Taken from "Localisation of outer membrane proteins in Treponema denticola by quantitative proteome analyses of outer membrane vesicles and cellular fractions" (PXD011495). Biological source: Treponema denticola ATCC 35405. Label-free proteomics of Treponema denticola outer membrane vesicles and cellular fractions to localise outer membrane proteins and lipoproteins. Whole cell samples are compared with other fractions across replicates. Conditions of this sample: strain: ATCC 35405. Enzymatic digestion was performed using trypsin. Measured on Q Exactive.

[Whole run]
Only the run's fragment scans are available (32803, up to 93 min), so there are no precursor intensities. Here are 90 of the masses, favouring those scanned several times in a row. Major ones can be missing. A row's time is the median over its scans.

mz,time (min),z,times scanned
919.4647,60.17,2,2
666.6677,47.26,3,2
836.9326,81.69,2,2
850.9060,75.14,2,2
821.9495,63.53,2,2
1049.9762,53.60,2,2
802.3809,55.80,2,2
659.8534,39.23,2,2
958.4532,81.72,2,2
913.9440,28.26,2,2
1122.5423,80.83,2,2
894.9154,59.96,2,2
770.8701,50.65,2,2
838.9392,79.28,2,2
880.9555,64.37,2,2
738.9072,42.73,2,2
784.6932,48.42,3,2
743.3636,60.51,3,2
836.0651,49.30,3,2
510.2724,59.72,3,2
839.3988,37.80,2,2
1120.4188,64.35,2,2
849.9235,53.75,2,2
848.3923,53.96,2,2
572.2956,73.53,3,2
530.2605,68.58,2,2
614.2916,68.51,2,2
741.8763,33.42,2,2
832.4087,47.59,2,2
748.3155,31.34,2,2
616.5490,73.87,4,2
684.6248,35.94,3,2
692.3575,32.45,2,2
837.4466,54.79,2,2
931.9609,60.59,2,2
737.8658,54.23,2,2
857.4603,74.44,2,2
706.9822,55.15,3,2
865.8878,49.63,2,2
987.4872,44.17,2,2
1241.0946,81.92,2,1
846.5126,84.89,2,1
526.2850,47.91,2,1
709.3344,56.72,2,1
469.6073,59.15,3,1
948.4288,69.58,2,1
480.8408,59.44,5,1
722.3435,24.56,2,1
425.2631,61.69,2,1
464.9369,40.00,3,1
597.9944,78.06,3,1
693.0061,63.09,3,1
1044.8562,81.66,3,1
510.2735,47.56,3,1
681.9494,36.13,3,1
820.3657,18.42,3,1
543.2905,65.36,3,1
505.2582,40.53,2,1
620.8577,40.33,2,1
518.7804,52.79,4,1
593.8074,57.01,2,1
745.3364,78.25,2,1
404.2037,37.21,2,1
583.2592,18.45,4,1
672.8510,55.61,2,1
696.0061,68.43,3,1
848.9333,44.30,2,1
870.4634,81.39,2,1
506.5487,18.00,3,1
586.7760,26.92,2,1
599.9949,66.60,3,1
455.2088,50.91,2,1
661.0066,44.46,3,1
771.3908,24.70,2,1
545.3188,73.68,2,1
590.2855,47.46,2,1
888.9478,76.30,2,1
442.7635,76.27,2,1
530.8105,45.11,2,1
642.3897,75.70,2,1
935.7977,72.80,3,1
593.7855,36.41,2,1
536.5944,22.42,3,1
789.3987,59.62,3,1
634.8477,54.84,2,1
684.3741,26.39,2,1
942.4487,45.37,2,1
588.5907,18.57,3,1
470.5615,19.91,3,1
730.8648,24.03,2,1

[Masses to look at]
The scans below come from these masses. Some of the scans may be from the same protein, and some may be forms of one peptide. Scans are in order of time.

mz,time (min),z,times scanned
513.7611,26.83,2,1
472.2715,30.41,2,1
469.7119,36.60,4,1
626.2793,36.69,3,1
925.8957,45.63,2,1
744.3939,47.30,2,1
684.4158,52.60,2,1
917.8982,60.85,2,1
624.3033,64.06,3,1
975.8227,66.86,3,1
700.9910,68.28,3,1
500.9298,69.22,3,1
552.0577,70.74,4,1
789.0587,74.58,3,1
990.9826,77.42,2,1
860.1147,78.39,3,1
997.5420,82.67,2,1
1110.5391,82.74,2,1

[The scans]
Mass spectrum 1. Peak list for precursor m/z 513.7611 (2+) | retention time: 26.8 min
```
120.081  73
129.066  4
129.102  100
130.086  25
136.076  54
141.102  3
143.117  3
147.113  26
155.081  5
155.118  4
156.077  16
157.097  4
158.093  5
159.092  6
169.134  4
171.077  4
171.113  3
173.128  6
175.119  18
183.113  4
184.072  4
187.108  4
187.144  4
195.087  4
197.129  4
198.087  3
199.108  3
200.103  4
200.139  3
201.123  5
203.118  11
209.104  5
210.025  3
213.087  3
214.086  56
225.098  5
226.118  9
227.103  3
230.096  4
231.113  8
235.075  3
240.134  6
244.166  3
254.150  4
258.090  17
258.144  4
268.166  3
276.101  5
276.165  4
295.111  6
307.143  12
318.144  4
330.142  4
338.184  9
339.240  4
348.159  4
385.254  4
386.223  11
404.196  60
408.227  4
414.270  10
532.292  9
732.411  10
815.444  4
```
Hits: {"FM(ox)SIKPC(cam)K": "almost certain, 98%"}
Peak labels: Imm-F = 120.081, y1-H2O = 129.102, y1-NH3 = 130.086, y1 = 147.113, b2-CH4SO = 231.113, b2 = 295.111, y2 = 307.143, b3-CH4SO = 318.144, IKP internal = 339.240, M(ox)SI internal = 348.159, y3 = 404.196, y4 = 532.292, y6 = 732.411, y7-CH4SO = 815.444

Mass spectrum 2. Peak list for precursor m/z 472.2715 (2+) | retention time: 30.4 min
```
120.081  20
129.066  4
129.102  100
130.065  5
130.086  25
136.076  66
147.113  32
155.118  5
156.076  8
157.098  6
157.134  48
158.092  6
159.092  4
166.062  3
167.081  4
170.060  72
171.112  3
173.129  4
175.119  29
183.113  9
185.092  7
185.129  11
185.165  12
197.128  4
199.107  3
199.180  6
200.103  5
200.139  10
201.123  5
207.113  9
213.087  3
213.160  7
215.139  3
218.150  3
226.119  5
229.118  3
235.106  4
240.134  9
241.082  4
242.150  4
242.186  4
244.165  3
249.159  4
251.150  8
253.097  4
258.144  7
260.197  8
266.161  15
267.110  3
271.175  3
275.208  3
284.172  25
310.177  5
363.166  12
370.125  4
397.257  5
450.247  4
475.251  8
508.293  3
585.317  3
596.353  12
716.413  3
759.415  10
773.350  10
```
Hits: {"ALYAQIHK": "highly likely, 85%"}
Peak labels: y1-H2O = 129.102, y1-NH3 = 130.086, Imm-Y = 136.076, y1 = 147.113, a2 = 157.134, b2 = 185.129, y2-H2O = 266.161, y2 = 284.172, YAQ internal = 363.166, y3 = 397.257, AQIH internal = 450.247, y4-NH3 = 508.293, y5 = 596.353, y6 = 759.415

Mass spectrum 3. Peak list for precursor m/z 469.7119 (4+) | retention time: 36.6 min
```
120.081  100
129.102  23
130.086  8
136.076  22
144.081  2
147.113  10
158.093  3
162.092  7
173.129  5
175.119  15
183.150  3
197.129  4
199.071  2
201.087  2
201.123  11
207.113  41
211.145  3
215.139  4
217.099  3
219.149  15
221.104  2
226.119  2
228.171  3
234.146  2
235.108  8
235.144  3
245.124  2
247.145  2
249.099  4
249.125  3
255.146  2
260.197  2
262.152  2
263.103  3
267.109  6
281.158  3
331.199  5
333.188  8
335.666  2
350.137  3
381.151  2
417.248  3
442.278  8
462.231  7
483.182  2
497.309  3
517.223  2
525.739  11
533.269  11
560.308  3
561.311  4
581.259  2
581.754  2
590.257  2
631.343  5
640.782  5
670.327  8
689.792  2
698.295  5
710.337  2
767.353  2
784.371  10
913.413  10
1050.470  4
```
Hits: {"VFSFDTEHENHAEASR": "almost certain, 99%"}
Peak labels: Imm-F = 120.081, y1-NH3 = 158.093, y1 = 175.119, AE internal = 201.087, FS-CO internal = 207.113, FS-H2O internal = 217.099, a2 = 219.149, FS internal = 235.108, y2-NH3 = 245.124, b2 = 247.145, EH-H2O internal = 249.099, y2 = 262.152, FD internal = 263.103, EH internal = 267.109, y3 = 333.188, y6²⁺ = 335.666, SFD internal = 350.137, HEN internal = 381.151, y4 = 462.231, DTEH internal = 483.182, y9-NH3²⁺ = 517.223, y9²⁺ = 525.739, y5 = 533.269, y10-H2O²⁺ = 581.259, y10²⁺ = 590.257, y11²⁺ = 640.782, y6 = 670.327, y12²⁺ = 698.295, y7 = 784.371, y8 = 913.413, y9 = 1050.470

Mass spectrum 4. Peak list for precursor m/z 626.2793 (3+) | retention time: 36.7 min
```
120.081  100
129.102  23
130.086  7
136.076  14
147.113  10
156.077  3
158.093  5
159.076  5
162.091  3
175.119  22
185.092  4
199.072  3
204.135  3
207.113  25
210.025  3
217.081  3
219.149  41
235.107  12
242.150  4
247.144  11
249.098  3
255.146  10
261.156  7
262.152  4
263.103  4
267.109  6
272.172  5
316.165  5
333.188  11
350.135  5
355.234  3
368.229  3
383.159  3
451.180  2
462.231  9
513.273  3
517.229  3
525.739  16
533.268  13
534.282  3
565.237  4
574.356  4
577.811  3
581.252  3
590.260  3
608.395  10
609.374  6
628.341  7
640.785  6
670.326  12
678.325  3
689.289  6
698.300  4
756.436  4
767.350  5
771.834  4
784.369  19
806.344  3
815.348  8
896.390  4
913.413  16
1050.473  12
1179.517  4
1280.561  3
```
Hits: {"VFSFDTEHENHAEASR as its M+1 isotope": "almost certain, 99%"}
Peak labels: Imm-F = 120.081, y1-NH3 = 158.093, AS internal = 159.076, y1 = 175.119, DT-H2O internal = 199.072, FS-CO internal = 207.113, DT internal = 217.081, a2 = 219.149, FS internal = 235.107, b2 = 247.144, EH-H2O internal = 249.098, y2 = 262.152, FD internal = 263.103, EH internal = 267.109, b3-H2O = 316.165, y3 = 333.188, SFD internal = 350.135, SFDT internal = 451.180, y4 = 462.231, y9-NH3²⁺ = 517.229, y9²⁺ = 525.739, y5 = 533.268, y10-H2O²⁺ = 581.252, y10²⁺ = 590.260, y11²⁺ = 640.785, y6 = 670.326, y12-H2O²⁺ = 689.289, y12²⁺ = 698.300, y7-NH3 = 767.350, y13²⁺ = 771.834, y7 = 784.369, y14-H2O²⁺ = 806.344, y14²⁺ = 815.348, y8-NH3 = 896.390, y8 = 913.413, y9 = 1050.473, y10 = 1179.517, y11 = 1280.561

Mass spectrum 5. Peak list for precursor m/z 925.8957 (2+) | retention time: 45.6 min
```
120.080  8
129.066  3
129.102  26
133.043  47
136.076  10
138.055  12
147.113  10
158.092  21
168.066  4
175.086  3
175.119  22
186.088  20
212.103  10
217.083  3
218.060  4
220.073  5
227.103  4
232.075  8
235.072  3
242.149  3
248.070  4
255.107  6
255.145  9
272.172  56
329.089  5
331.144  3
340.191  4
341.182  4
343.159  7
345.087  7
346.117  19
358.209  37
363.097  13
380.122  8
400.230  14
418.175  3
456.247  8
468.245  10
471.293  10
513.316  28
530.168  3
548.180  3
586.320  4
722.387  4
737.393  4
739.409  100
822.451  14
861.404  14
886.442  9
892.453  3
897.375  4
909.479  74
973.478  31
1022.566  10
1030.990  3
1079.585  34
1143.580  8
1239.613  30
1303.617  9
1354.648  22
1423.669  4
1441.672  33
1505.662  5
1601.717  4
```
Hits: {"NAC(cam)SDC(cam)GISM(ox)PELQPR": "almost certain, 99%"}
Peak labels: Imm-C(cam) = 133.043, a2 = 158.092, y1 = 175.119, b2 = 186.088, C(cam)G internal = 218.060, C(cam)S-CO internal = 220.073, PE internal = 227.103, AC(cam) internal = 232.075, LQ internal = 242.149, C(cam)S internal = 248.070, y2-NH3 = 255.145, y2 = 272.172, b3-NH3 = 329.089, C(cam)GI internal = 331.144, C(cam)SD-H2O internal = 345.087, b3 = 346.117, C(cam)SD internal = 363.097, y3 = 400.230, C(cam)GIS internal = 418.175, PELQ internal = 468.245, y4 = 513.316, b5-H2O = 530.168, b5 = 548.180, y6-NH3 = 722.387, y6 = 739.409, y7-CH4SO = 822.451, y7 = 886.442, y8-CH4SO = 909.479, y8 = 973.478, y9-CH4SO = 1022.566, y10-CH4SO = 1079.585, y10 = 1143.580, y11-CH4SO = 1239.613, y11 = 1303.617, y12-CH4SO = 1354.648, y13-CH4SO = 1441.672, y13 = 1505.662

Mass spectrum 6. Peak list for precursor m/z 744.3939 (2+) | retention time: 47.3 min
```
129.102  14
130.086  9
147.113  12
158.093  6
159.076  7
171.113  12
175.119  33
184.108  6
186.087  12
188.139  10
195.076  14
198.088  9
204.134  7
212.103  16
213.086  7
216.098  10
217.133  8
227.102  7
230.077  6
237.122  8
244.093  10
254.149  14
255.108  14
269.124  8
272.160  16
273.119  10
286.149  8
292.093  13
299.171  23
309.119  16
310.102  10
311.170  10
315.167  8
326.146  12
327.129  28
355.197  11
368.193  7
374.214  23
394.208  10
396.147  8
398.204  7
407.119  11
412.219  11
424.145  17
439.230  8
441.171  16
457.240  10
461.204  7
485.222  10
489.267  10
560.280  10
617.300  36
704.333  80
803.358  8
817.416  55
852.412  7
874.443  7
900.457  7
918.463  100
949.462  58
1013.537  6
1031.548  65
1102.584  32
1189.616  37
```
Hits: {"LGQSALTLSGGEAQR": "almost certain, 99%"}
Peak labels: y1-NH3 = 158.093, SA internal = 159.076, b2 = 171.113, y1 = 175.119, GQ internal = 186.087, QS-H2O internal = 198.088, QS internal = 216.098, GGE internal = 244.093, SAL-H2O internal = 254.149, GQS-H2O internal = 255.108, SAL internal = 272.160, GQS internal = 273.119, y2-NH3 = 286.149, b3 = 299.171, LSGG internal = 315.167, b4-H2O = 368.193, y3 = 374.214, b5-H2O = 439.230, b5 = 457.240, y5 = 560.280, y6 = 617.300, y7 = 704.333, y8 = 817.416, y9-H2O = 900.457, y9 = 918.463, y10-H2O = 1013.537, y10 = 1031.548, y11 = 1102.584, y12 = 1189.616
Likely co-fragmented peptide: NPDNVPFSENEVK (2+, m/z 744.85): y1 = 147.113, b2 = 212.103, b3 = 327.129, b4 = 441.171, y4 = 489.267, y7 = 852.412, y8 = 949.462

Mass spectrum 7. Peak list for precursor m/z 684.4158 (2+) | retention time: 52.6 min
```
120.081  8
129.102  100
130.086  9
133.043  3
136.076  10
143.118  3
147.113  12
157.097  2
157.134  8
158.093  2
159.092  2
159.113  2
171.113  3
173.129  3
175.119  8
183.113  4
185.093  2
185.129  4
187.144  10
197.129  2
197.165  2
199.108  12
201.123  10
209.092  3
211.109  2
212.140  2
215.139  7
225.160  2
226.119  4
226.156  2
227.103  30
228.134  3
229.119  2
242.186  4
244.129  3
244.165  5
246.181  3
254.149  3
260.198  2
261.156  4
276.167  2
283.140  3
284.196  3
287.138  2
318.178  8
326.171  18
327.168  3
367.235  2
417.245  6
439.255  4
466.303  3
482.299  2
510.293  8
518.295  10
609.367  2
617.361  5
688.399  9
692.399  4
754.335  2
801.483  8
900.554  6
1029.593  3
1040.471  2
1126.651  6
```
Hits: {"LKPEVLAVTVGNK": "almost certain, 99%"}
Peak labels: y1-H2O = 129.102, y1-NH3 = 130.086, y1 = 147.113, b2-NH3 = 225.160, b2 = 242.186, y2-NH3 = 244.129, y2 = 261.156, VLA internal = 284.196, y3 = 318.178, PEV internal = 326.171, b7-H2O²⁺ = 367.235, y4 = 417.245, PEVL internal = 439.255, PEVLA internal = 510.293, y5 = 518.295, y6 = 617.361, y7 = 688.399, y8 = 801.483, y9 = 900.554, y10 = 1029.593, y11 = 1126.651

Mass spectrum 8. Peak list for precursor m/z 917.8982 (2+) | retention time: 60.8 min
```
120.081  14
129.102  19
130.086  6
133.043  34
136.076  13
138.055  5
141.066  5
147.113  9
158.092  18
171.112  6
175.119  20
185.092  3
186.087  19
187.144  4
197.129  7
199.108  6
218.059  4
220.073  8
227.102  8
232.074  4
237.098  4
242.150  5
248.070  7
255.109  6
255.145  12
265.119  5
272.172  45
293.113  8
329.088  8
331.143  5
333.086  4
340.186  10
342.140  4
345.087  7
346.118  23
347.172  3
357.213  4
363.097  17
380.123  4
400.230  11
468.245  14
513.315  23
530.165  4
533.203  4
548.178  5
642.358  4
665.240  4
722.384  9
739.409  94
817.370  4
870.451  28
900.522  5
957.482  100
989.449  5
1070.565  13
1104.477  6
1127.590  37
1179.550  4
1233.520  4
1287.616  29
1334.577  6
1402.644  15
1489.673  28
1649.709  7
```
Relative to scan 5, the neutral mass is about 16.00 Da lighter. Recurring here: that scan's b2, b3, b5, y1, y2, y3, y4 and y6. Shifted by that mass: that scan's y7 to 870.451, y8 to 957.482, y10 to 1127.590, y11 to 1287.616, y13 to 1489.673.
Hits: {"NAC(cam)SDC(cam)GISMPELQPR": "almost certain, 99%"}
Peak labels: Imm-C(cam) = 133.043, a2 = 158.092, GI internal = 171.112, y1 = 175.119, b2 = 186.087, PE-CO internal = 199.108, C(cam)G internal = 218.059, C(cam)S-CO internal = 220.073, PE internal = 227.102, AC(cam) internal = 232.074, LQ internal = 242.150, C(cam)S internal = 248.070, y2-NH3 = 255.145, y2 = 272.172, b3-NH3 = 329.088, C(cam)GI internal = 331.143, DC(cam)G internal = 333.086, PEL internal = 340.186, C(cam)SD-H2O internal = 345.087, b3 = 346.118, C(cam)SD internal = 363.097, y3 = 400.230, PELQ internal = 468.245, y4 = 513.315, b5-H2O = 530.165, b5 = 548.178, y5 = 642.358, y6-NH3 = 722.384, y6 = 739.409, y7 = 870.451, y8 = 957.482, y9 = 1070.565, y10 = 1127.590, y11 = 1287.616, y12 = 1402.644, y13 = 1489.673, y14 = 1649.709

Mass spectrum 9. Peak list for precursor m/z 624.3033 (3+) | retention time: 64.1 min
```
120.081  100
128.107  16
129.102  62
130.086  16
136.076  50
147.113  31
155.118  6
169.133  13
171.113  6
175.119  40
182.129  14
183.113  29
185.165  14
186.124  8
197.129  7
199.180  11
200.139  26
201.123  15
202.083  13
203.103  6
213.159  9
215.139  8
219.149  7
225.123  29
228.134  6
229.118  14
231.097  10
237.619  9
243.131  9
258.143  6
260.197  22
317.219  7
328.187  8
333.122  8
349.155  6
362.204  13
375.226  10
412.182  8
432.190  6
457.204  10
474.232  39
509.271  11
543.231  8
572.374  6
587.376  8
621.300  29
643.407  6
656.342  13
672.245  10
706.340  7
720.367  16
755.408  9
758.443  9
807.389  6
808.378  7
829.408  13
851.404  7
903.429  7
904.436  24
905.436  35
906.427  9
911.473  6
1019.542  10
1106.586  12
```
Hits: {"QDDKDSPVTEVFFSQK as its M+1 isotope": "highly likely, 90%"}
Peak labels: Imm-F = 120.081, y1-H2O = 129.102, y1-NH3 = 130.086, y1 = 147.113, y2-NH3 = 258.143, y3 = 362.204, y4 = 509.271, y5 = 656.342, b6-NH3 = 672.245, y6 = 755.408

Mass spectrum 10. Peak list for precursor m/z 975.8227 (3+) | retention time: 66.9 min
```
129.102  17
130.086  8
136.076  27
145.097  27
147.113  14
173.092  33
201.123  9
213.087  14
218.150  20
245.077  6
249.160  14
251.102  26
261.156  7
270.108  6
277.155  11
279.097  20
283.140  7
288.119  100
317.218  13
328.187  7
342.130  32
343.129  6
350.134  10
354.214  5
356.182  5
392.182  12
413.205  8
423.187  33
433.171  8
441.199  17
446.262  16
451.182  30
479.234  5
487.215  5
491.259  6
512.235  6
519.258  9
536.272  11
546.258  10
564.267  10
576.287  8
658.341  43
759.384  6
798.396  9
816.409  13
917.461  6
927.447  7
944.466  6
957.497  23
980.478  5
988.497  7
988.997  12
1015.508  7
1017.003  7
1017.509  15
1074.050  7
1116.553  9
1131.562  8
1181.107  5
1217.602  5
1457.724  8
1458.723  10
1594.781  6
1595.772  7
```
Hits: {"TADYIVDLGPGAGVHGGNITAQGTPDEVAK as its M+2 isotope": "almost certain, 98%"}
Peak labels: y1-H2O = 129.102, y1-NH3 = 130.086, Imm-Y = 136.076, a2 = 145.097, y1 = 147.113, b2 = 173.092, y2-NH3 = 201.123, PD internal = 213.087, y2 = 218.150, DE internal = 245.077, YI-CO internal = 249.160, DY-CO internal = 251.102, b3-H2O = 270.108, YI internal = 277.155, DY internal = 279.097, GPGA internal = 283.140, b3 = 288.119, y3 = 317.218, IVD internal = 328.187, PDE internal = 342.130, ADY internal = 350.134, DYI internal = 392.182, a4 = 423.187, b4-H2O = 433.171, PDEV internal = 441.199, y4 = 446.262, b4 = 451.182, PDEVA internal = 512.235, a5 = 536.272, b5-H2O = 546.258, b5 = 564.267, y6 = 658.341, y7 = 759.384, y8-H2O = 798.396, y8 = 816.409, y9-NH3 = 927.447, y9 = 944.466, y21²⁺ = 988.497, y21²⁺ isotope = 988.997, y10 = 1015.508, y22²⁺ = 1017.003, y22²⁺ isotope = 1017.509, y11 = 1116.553, y15 = 1457.724, y15 isotope = 1458.723, y16 = 1594.781, y16 isotope = 1595.772

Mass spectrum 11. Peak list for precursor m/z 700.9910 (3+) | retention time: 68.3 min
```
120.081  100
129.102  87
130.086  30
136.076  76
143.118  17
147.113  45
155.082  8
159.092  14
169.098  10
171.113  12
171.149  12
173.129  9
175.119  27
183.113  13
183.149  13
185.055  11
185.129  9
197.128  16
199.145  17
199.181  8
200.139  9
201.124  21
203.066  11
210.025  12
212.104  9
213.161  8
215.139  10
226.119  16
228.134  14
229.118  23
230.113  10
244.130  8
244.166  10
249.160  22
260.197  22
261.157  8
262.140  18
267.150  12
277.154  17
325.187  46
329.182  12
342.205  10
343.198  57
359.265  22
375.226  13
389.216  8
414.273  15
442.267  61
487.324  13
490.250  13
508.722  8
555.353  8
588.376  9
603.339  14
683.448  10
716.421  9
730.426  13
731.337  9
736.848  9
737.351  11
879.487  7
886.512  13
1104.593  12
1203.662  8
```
Hits: {"DDSRKEDDMQYILDLDK as its M+2 isotope": "highly likely, 90%", "DDSRKEDDMQ(deam)YILDLDK as its M+1 isotope": "less likely, 5%"}
Peak labels for the leading candidate: y1-H2O = 129.102, y1-NH3 = 130.086, Imm-Y = 136.076, y1 = 147.113, a2 = 203.066, y2-H2O = 244.130, y2 = 262.140, ILD internal = 342.205, y3 = 375.226, y4 = 490.250, y5 = 603.339, y6 = 716.421, b6 = 731.337, y7 = 879.487

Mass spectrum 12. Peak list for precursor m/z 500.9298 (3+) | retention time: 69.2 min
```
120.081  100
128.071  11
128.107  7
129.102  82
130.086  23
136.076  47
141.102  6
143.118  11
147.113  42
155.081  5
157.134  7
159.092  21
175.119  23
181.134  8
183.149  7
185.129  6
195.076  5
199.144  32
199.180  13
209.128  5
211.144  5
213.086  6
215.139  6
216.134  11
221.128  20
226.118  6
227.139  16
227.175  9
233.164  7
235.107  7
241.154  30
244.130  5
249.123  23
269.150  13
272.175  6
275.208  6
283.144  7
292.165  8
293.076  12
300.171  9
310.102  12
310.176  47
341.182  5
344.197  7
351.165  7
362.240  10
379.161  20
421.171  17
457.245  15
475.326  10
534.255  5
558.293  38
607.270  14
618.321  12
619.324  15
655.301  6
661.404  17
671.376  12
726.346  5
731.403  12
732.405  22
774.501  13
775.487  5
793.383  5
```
Hits: {"NPDKIDFITFYK": "highly likely, 90%"}
Peak labels: Imm-F = 120.081, y1-H2O = 129.102, y1-NH3 = 130.086, Imm-Y = 136.076, y1 = 147.113, b2-NH3 = 195.076, y2-H2O = 292.165, b3-NH3 = 310.102, y2 = 310.176, PDK internal = 341.182, y3 = 457.245, y4 = 558.293, y5 = 671.376

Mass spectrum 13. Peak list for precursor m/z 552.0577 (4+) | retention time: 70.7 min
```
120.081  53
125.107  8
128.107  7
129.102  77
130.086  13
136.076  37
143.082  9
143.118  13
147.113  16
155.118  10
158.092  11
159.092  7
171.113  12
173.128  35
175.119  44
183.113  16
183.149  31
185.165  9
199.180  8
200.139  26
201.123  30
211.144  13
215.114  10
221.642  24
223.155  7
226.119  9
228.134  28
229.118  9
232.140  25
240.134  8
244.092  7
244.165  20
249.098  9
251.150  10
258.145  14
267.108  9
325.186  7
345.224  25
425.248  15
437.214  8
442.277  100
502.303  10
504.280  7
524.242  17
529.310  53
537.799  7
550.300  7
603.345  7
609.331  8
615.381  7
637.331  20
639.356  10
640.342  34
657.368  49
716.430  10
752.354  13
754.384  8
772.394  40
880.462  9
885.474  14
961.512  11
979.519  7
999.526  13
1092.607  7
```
Hits: {"LSGLEHIDKVINIDQSPIGR as its M+1 isotope": "almost certain, 99%"}
Peak labels: GL-CO internal = 143.118, y1-NH3 = 158.092, GL internal = 171.113, a2 = 173.128, y1 = 175.119, b2-H2O = 183.113, PI-CO internal = 183.149, IN-CO internal = 200.139, b2 = 201.123, PI internal = 211.144, y2-NH3 = 215.114, y4²⁺ = 221.642, HI-CO internal = 223.155, IN internal = 228.134, ID internal = 229.118, y2 = 232.140, b3-H2O = 240.134, DQ internal = 244.092, EH-H2O internal = 249.098, HI internal = 251.150, b3 = 258.145, EH internal = 267.108, y3 = 345.224, y4-NH3 = 425.248, GLEH internal = 437.214, y4 = 442.277, y5 = 529.310, b10-H2O²⁺ = 537.799, b11²⁺ = 603.345, a6 = 609.331, b6 = 637.331, y6-H2O = 639.356, y6-NH3 = 640.342, y6 = 657.368, y7-H2O = 754.384, y7 = 772.394, y8 = 885.474, y9 = 999.526, b10 = 1092.607

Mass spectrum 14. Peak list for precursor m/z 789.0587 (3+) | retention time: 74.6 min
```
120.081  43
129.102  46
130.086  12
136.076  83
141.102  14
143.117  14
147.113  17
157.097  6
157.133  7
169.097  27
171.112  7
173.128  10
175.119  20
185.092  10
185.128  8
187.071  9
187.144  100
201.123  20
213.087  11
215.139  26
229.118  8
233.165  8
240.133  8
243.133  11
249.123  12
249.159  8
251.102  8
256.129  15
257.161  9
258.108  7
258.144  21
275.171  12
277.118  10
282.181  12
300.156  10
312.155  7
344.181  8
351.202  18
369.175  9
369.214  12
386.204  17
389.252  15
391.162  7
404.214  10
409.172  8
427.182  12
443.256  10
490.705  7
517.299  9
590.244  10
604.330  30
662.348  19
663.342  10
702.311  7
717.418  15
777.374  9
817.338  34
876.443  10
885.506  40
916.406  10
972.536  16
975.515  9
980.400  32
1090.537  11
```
Hits: {"M(ox)DKPDVDYIEGLSPAISIEQK as its M+1 isotope": "almost certain, 98%"}
Peak labels: y1-H2O = 129.102, y1-NH3 = 130.086, Imm-Y = 136.076, y1 = 147.113, SPA internal = 256.129, y2-H2O = 257.161, y2-NH3 = 258.144, y2 = 275.171, PAI internal = 282.181, IEG internal = 300.156, PDV internal = 312.155, LSPA internal = 369.214, y3-H2O = 386.204, b3 = 391.162, y3 = 404.214, b7²⁺ = 409.172, PDVD internal = 427.182, y8²⁺ = 443.256, b8²⁺ = 490.705, y4 = 517.299, PDVDY internal = 590.244, y5 = 604.330, b6 = 702.311, y6 = 717.418, b7 = 817.338, y8 = 885.506, b8-CH4SO = 916.406, y9 = 972.536, b8 = 980.400

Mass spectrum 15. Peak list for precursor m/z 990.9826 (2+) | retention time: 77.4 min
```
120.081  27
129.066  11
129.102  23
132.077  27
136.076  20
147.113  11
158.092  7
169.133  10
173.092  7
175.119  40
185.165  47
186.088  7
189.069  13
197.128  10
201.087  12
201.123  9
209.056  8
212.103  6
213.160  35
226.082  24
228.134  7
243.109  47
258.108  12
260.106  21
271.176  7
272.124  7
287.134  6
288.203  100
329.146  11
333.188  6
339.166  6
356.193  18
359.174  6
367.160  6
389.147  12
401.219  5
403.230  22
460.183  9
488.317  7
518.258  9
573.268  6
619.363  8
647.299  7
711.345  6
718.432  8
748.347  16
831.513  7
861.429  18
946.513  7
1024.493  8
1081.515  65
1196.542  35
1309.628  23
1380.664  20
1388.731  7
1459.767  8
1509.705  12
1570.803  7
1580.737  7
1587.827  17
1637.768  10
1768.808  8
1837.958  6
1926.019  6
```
Hits: {"VIMGAEALDGYLTEDDLR": "almost certain, 99%"}
Peak labels: GA internal = 129.066, Imm-Y = 136.076, y1-NH3 = 158.092, AE-CO internal = 173.092, y1 = 175.119, a2 = 185.165, MG internal = 189.069, AE internal = 201.087, b2 = 213.160, GAE internal = 258.108, MGA internal = 260.106, y2-NH3 = 271.176, AEA internal = 272.124, y2 = 288.203, GAEA internal = 329.146, MGAE internal = 389.147, b4 = 401.219, y3 = 403.230, y4 = 518.258, y5 = 647.299, y6 = 748.347, y7 = 861.429, y8 = 1024.493, y9 = 1081.515, y10 = 1196.542, y11 = 1309.628, y12 = 1380.664, y13 = 1509.705, y14 = 1580.737, y15 = 1637.768, y16 = 1768.808

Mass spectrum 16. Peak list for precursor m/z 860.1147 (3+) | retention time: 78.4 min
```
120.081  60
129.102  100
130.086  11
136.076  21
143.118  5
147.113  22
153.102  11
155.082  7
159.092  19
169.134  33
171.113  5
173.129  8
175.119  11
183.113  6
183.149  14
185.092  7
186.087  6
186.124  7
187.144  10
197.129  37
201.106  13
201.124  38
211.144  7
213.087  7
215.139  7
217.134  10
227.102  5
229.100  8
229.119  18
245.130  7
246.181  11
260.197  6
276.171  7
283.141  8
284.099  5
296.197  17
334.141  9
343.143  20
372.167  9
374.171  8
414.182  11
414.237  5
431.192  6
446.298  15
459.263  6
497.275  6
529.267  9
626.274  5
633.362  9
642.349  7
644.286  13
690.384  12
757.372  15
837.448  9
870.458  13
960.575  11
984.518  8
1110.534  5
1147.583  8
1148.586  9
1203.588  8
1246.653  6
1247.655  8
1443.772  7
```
Hits: {"DLDGKDLIFADPMNATGGSLVTVVK as its M+2 isotope": "highly likely, 85%"}
Peak labels: Imm-F = 120.081, y1-H2O = 129.102, y1-NH3 = 130.086, y1 = 147.113, y3²⁺ = 173.129, a2 = 201.124, y4-NH3²⁺ = 215.139, b2 = 229.119, y2 = 246.181, FAD internal = 334.141, PMN internal = 343.143, PMNA internal = 414.182, LDGK internal = 414.237, FADP internal = 431.192, y4 = 446.298, b5 = 529.267, b6-H2O = 626.274, b6 = 644.286, b7 = 757.372, b8 = 870.458, y10 = 960.575, b11 = 1203.588

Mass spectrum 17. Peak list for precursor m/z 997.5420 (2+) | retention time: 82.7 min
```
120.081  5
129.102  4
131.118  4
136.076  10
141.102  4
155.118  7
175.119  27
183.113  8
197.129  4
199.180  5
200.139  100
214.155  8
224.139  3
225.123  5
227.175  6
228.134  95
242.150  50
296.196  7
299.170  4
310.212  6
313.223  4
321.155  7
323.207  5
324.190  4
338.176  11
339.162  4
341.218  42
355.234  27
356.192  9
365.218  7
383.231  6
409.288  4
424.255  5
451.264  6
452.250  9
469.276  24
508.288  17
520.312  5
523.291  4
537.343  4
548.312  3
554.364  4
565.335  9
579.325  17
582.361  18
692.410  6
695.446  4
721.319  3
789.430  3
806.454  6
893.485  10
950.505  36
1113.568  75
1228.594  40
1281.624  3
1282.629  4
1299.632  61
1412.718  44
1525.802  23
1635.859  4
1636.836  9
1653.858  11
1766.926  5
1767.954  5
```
Hits: {"NIIQLLADYGSNIAGLYR": "almost certain, 99%"}
Peak labels: Imm-Y = 136.076, y1 = 175.119, II-CO internal = 199.180, a2 = 200.139, IQ-CO internal = 214.155, II internal = 227.175, b2 = 228.134, IQ internal = 242.150, NIA internal = 299.170, a3 = 313.223, y2-NH3 = 321.155, b3-H2O = 323.207, b3-NH3 = 324.190, b3 = 341.218, IIQ internal = 355.234, NIAG internal = 356.192, y3 = 451.264, b4-NH3 = 452.250, b4 = 469.276, y4 = 508.288, a5 = 554.364, b5-NH3 = 565.335, y5 = 579.325, b5 = 582.361, y6 = 692.410, b6 = 695.446, y7-NH3 = 789.430, y7 = 806.454, y8 = 893.485, y9 = 950.505, y10 = 1113.568, y11 = 1228.594, y12-H2O = 1281.624, y12-H2O isotope = 1282.629, y12 = 1299.632, y13 = 1412.718, y14 = 1525.802, y15-H2O = 1635.859, y15-NH3 = 1636.836, y15 = 1653.858

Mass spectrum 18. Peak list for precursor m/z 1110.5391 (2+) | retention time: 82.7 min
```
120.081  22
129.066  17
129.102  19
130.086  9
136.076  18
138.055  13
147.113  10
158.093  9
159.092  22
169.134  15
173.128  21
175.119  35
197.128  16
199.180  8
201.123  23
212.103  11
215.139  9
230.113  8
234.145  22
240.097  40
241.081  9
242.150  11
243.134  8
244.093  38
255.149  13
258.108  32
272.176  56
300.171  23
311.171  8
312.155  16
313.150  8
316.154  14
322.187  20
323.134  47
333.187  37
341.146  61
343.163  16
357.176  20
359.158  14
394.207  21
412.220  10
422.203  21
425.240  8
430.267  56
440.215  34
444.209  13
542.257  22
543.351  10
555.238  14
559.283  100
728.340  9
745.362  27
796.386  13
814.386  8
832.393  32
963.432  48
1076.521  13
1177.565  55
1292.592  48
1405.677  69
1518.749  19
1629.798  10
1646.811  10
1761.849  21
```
Hits: {"EQTVDQIIDTIMSWPEGTR as its M+1 isotope": "almost certain, 99%"}
Peak labels: y1-NH3 = 158.093, Imm-W = 159.092, TV-CO internal = 173.128, y1 = 175.119, TI-H2O internal = 197.128, TV internal = 201.123, TI internal = 215.139, a2 = 230.113, b2-H2O = 240.097, b2-NH3 = 241.081, QI internal = 242.150, DQ internal = 244.093, b2 = 258.108, y3 = 333.187, b3-H2O = 341.146, VDQ internal = 343.163, DQI internal = 357.176, b3 = 359.158, b4-H2O = 440.215, QTVD internal = 444.209, y5-NH3 = 542.257, b5-H2O = 555.238, y5 = 559.283, y6-NH3 = 728.340, y6 = 745.362, b7-H2O = 796.386, b7 = 814.386, y7 = 832.393, y8 = 963.432, y9 = 1076.521, y10 = 1177.565, y11 = 1292.592, y12 = 1405.677, y13 = 1518.749, y14-NH3 = 1629.798, y14 = 1646.811, y15 = 1761.849

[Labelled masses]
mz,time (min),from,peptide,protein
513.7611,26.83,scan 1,FM(ox)SIKPC(cam)K,uvrA
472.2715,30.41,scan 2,ALYAQIHK,"Hydrolase, haloacid dehalogenase-like family (Q73LI4)"
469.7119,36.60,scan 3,VFSFDTEHENHAEASR,Phosphoribosyl transferase domain protein (Q73M97)
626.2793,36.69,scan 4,VFSFDTEHENHAEASR as its M+1 isotope,Phosphoribosyl transferase domain protein (Q73M97)
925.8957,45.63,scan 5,NAC(cam)SDC(cam)GISM(ox)PELQPR,uvrA
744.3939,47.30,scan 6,LGQSALTLSGGEAQR,uvrA
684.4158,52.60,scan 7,LKPEVLAVTVGNK,uvrA
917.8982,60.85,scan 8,NAC(cam)SDC(cam)GISMPELQPR,uvrA
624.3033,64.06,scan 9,QDDKDSPVTEVFFSQK as its M+1 isotope,uvrA
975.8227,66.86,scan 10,TADYIVDLGPGAGVHGGNITAQGTPDEVAK as its M+2 isotope,uvrA
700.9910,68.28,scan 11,DDSRKEDDMQYILDLDK as its M+2 isotope,Phosphoribosyl transferase domain protein (Q73M97)
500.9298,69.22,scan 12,NPDKIDFITFYK,"Hydrolase, haloacid dehalogenase-like family (Q73LI4)"
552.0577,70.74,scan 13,LSGLEHIDKVINIDQSPIGR as its M+1 isotope,uvrA
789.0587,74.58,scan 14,M(ox)DKPDVDYIEGLSPAISIEQK as its M+1 isotope,uvrA
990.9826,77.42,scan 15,VIMGAEALDGYLTEDDLR,Phosphoribosyl transferase domain protein (Q73M97)
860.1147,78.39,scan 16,DLDGKDLIFADPMNATGGSLVTVVK as its M+2 isotope,Phosphoribosyl transferase domain protein (Q73M97)
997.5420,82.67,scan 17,NIIQLLADYGSNIAGLYR,Phosphoribosyl transferase domain protein (Q73M97)
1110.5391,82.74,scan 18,EQTVDQIIDTIMSWPEGTR as its M+1 isotope,uvrA

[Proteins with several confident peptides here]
- Scans 1, 5, 6, 7, 8, 9, 10, 13, 14 and 18: 9 peptides of UvrABC system protein A (uvrA, Q73NZ0). These scans cover residues 77-97, 138-156, 246-277, 412-419, 426-438, 565-594, 686-705 and 833-847 of its 954 residues.
- Scans 2 and 12: 2 peptides of Hydrolase, haloacid dehalogenase-like family (TDE_1878, Q73LI4). These scans cover residues 49-68 of its 261 residues.
- Scans 3, 4, 11, 15, 16 and 17: 5 peptides of Phosphoribosyl transferase domain protein (TDE_1612, Q73M97). These scans cover residues 4-21, 78-93, 203-219, 226-250 and 323-340 of its 353 residues.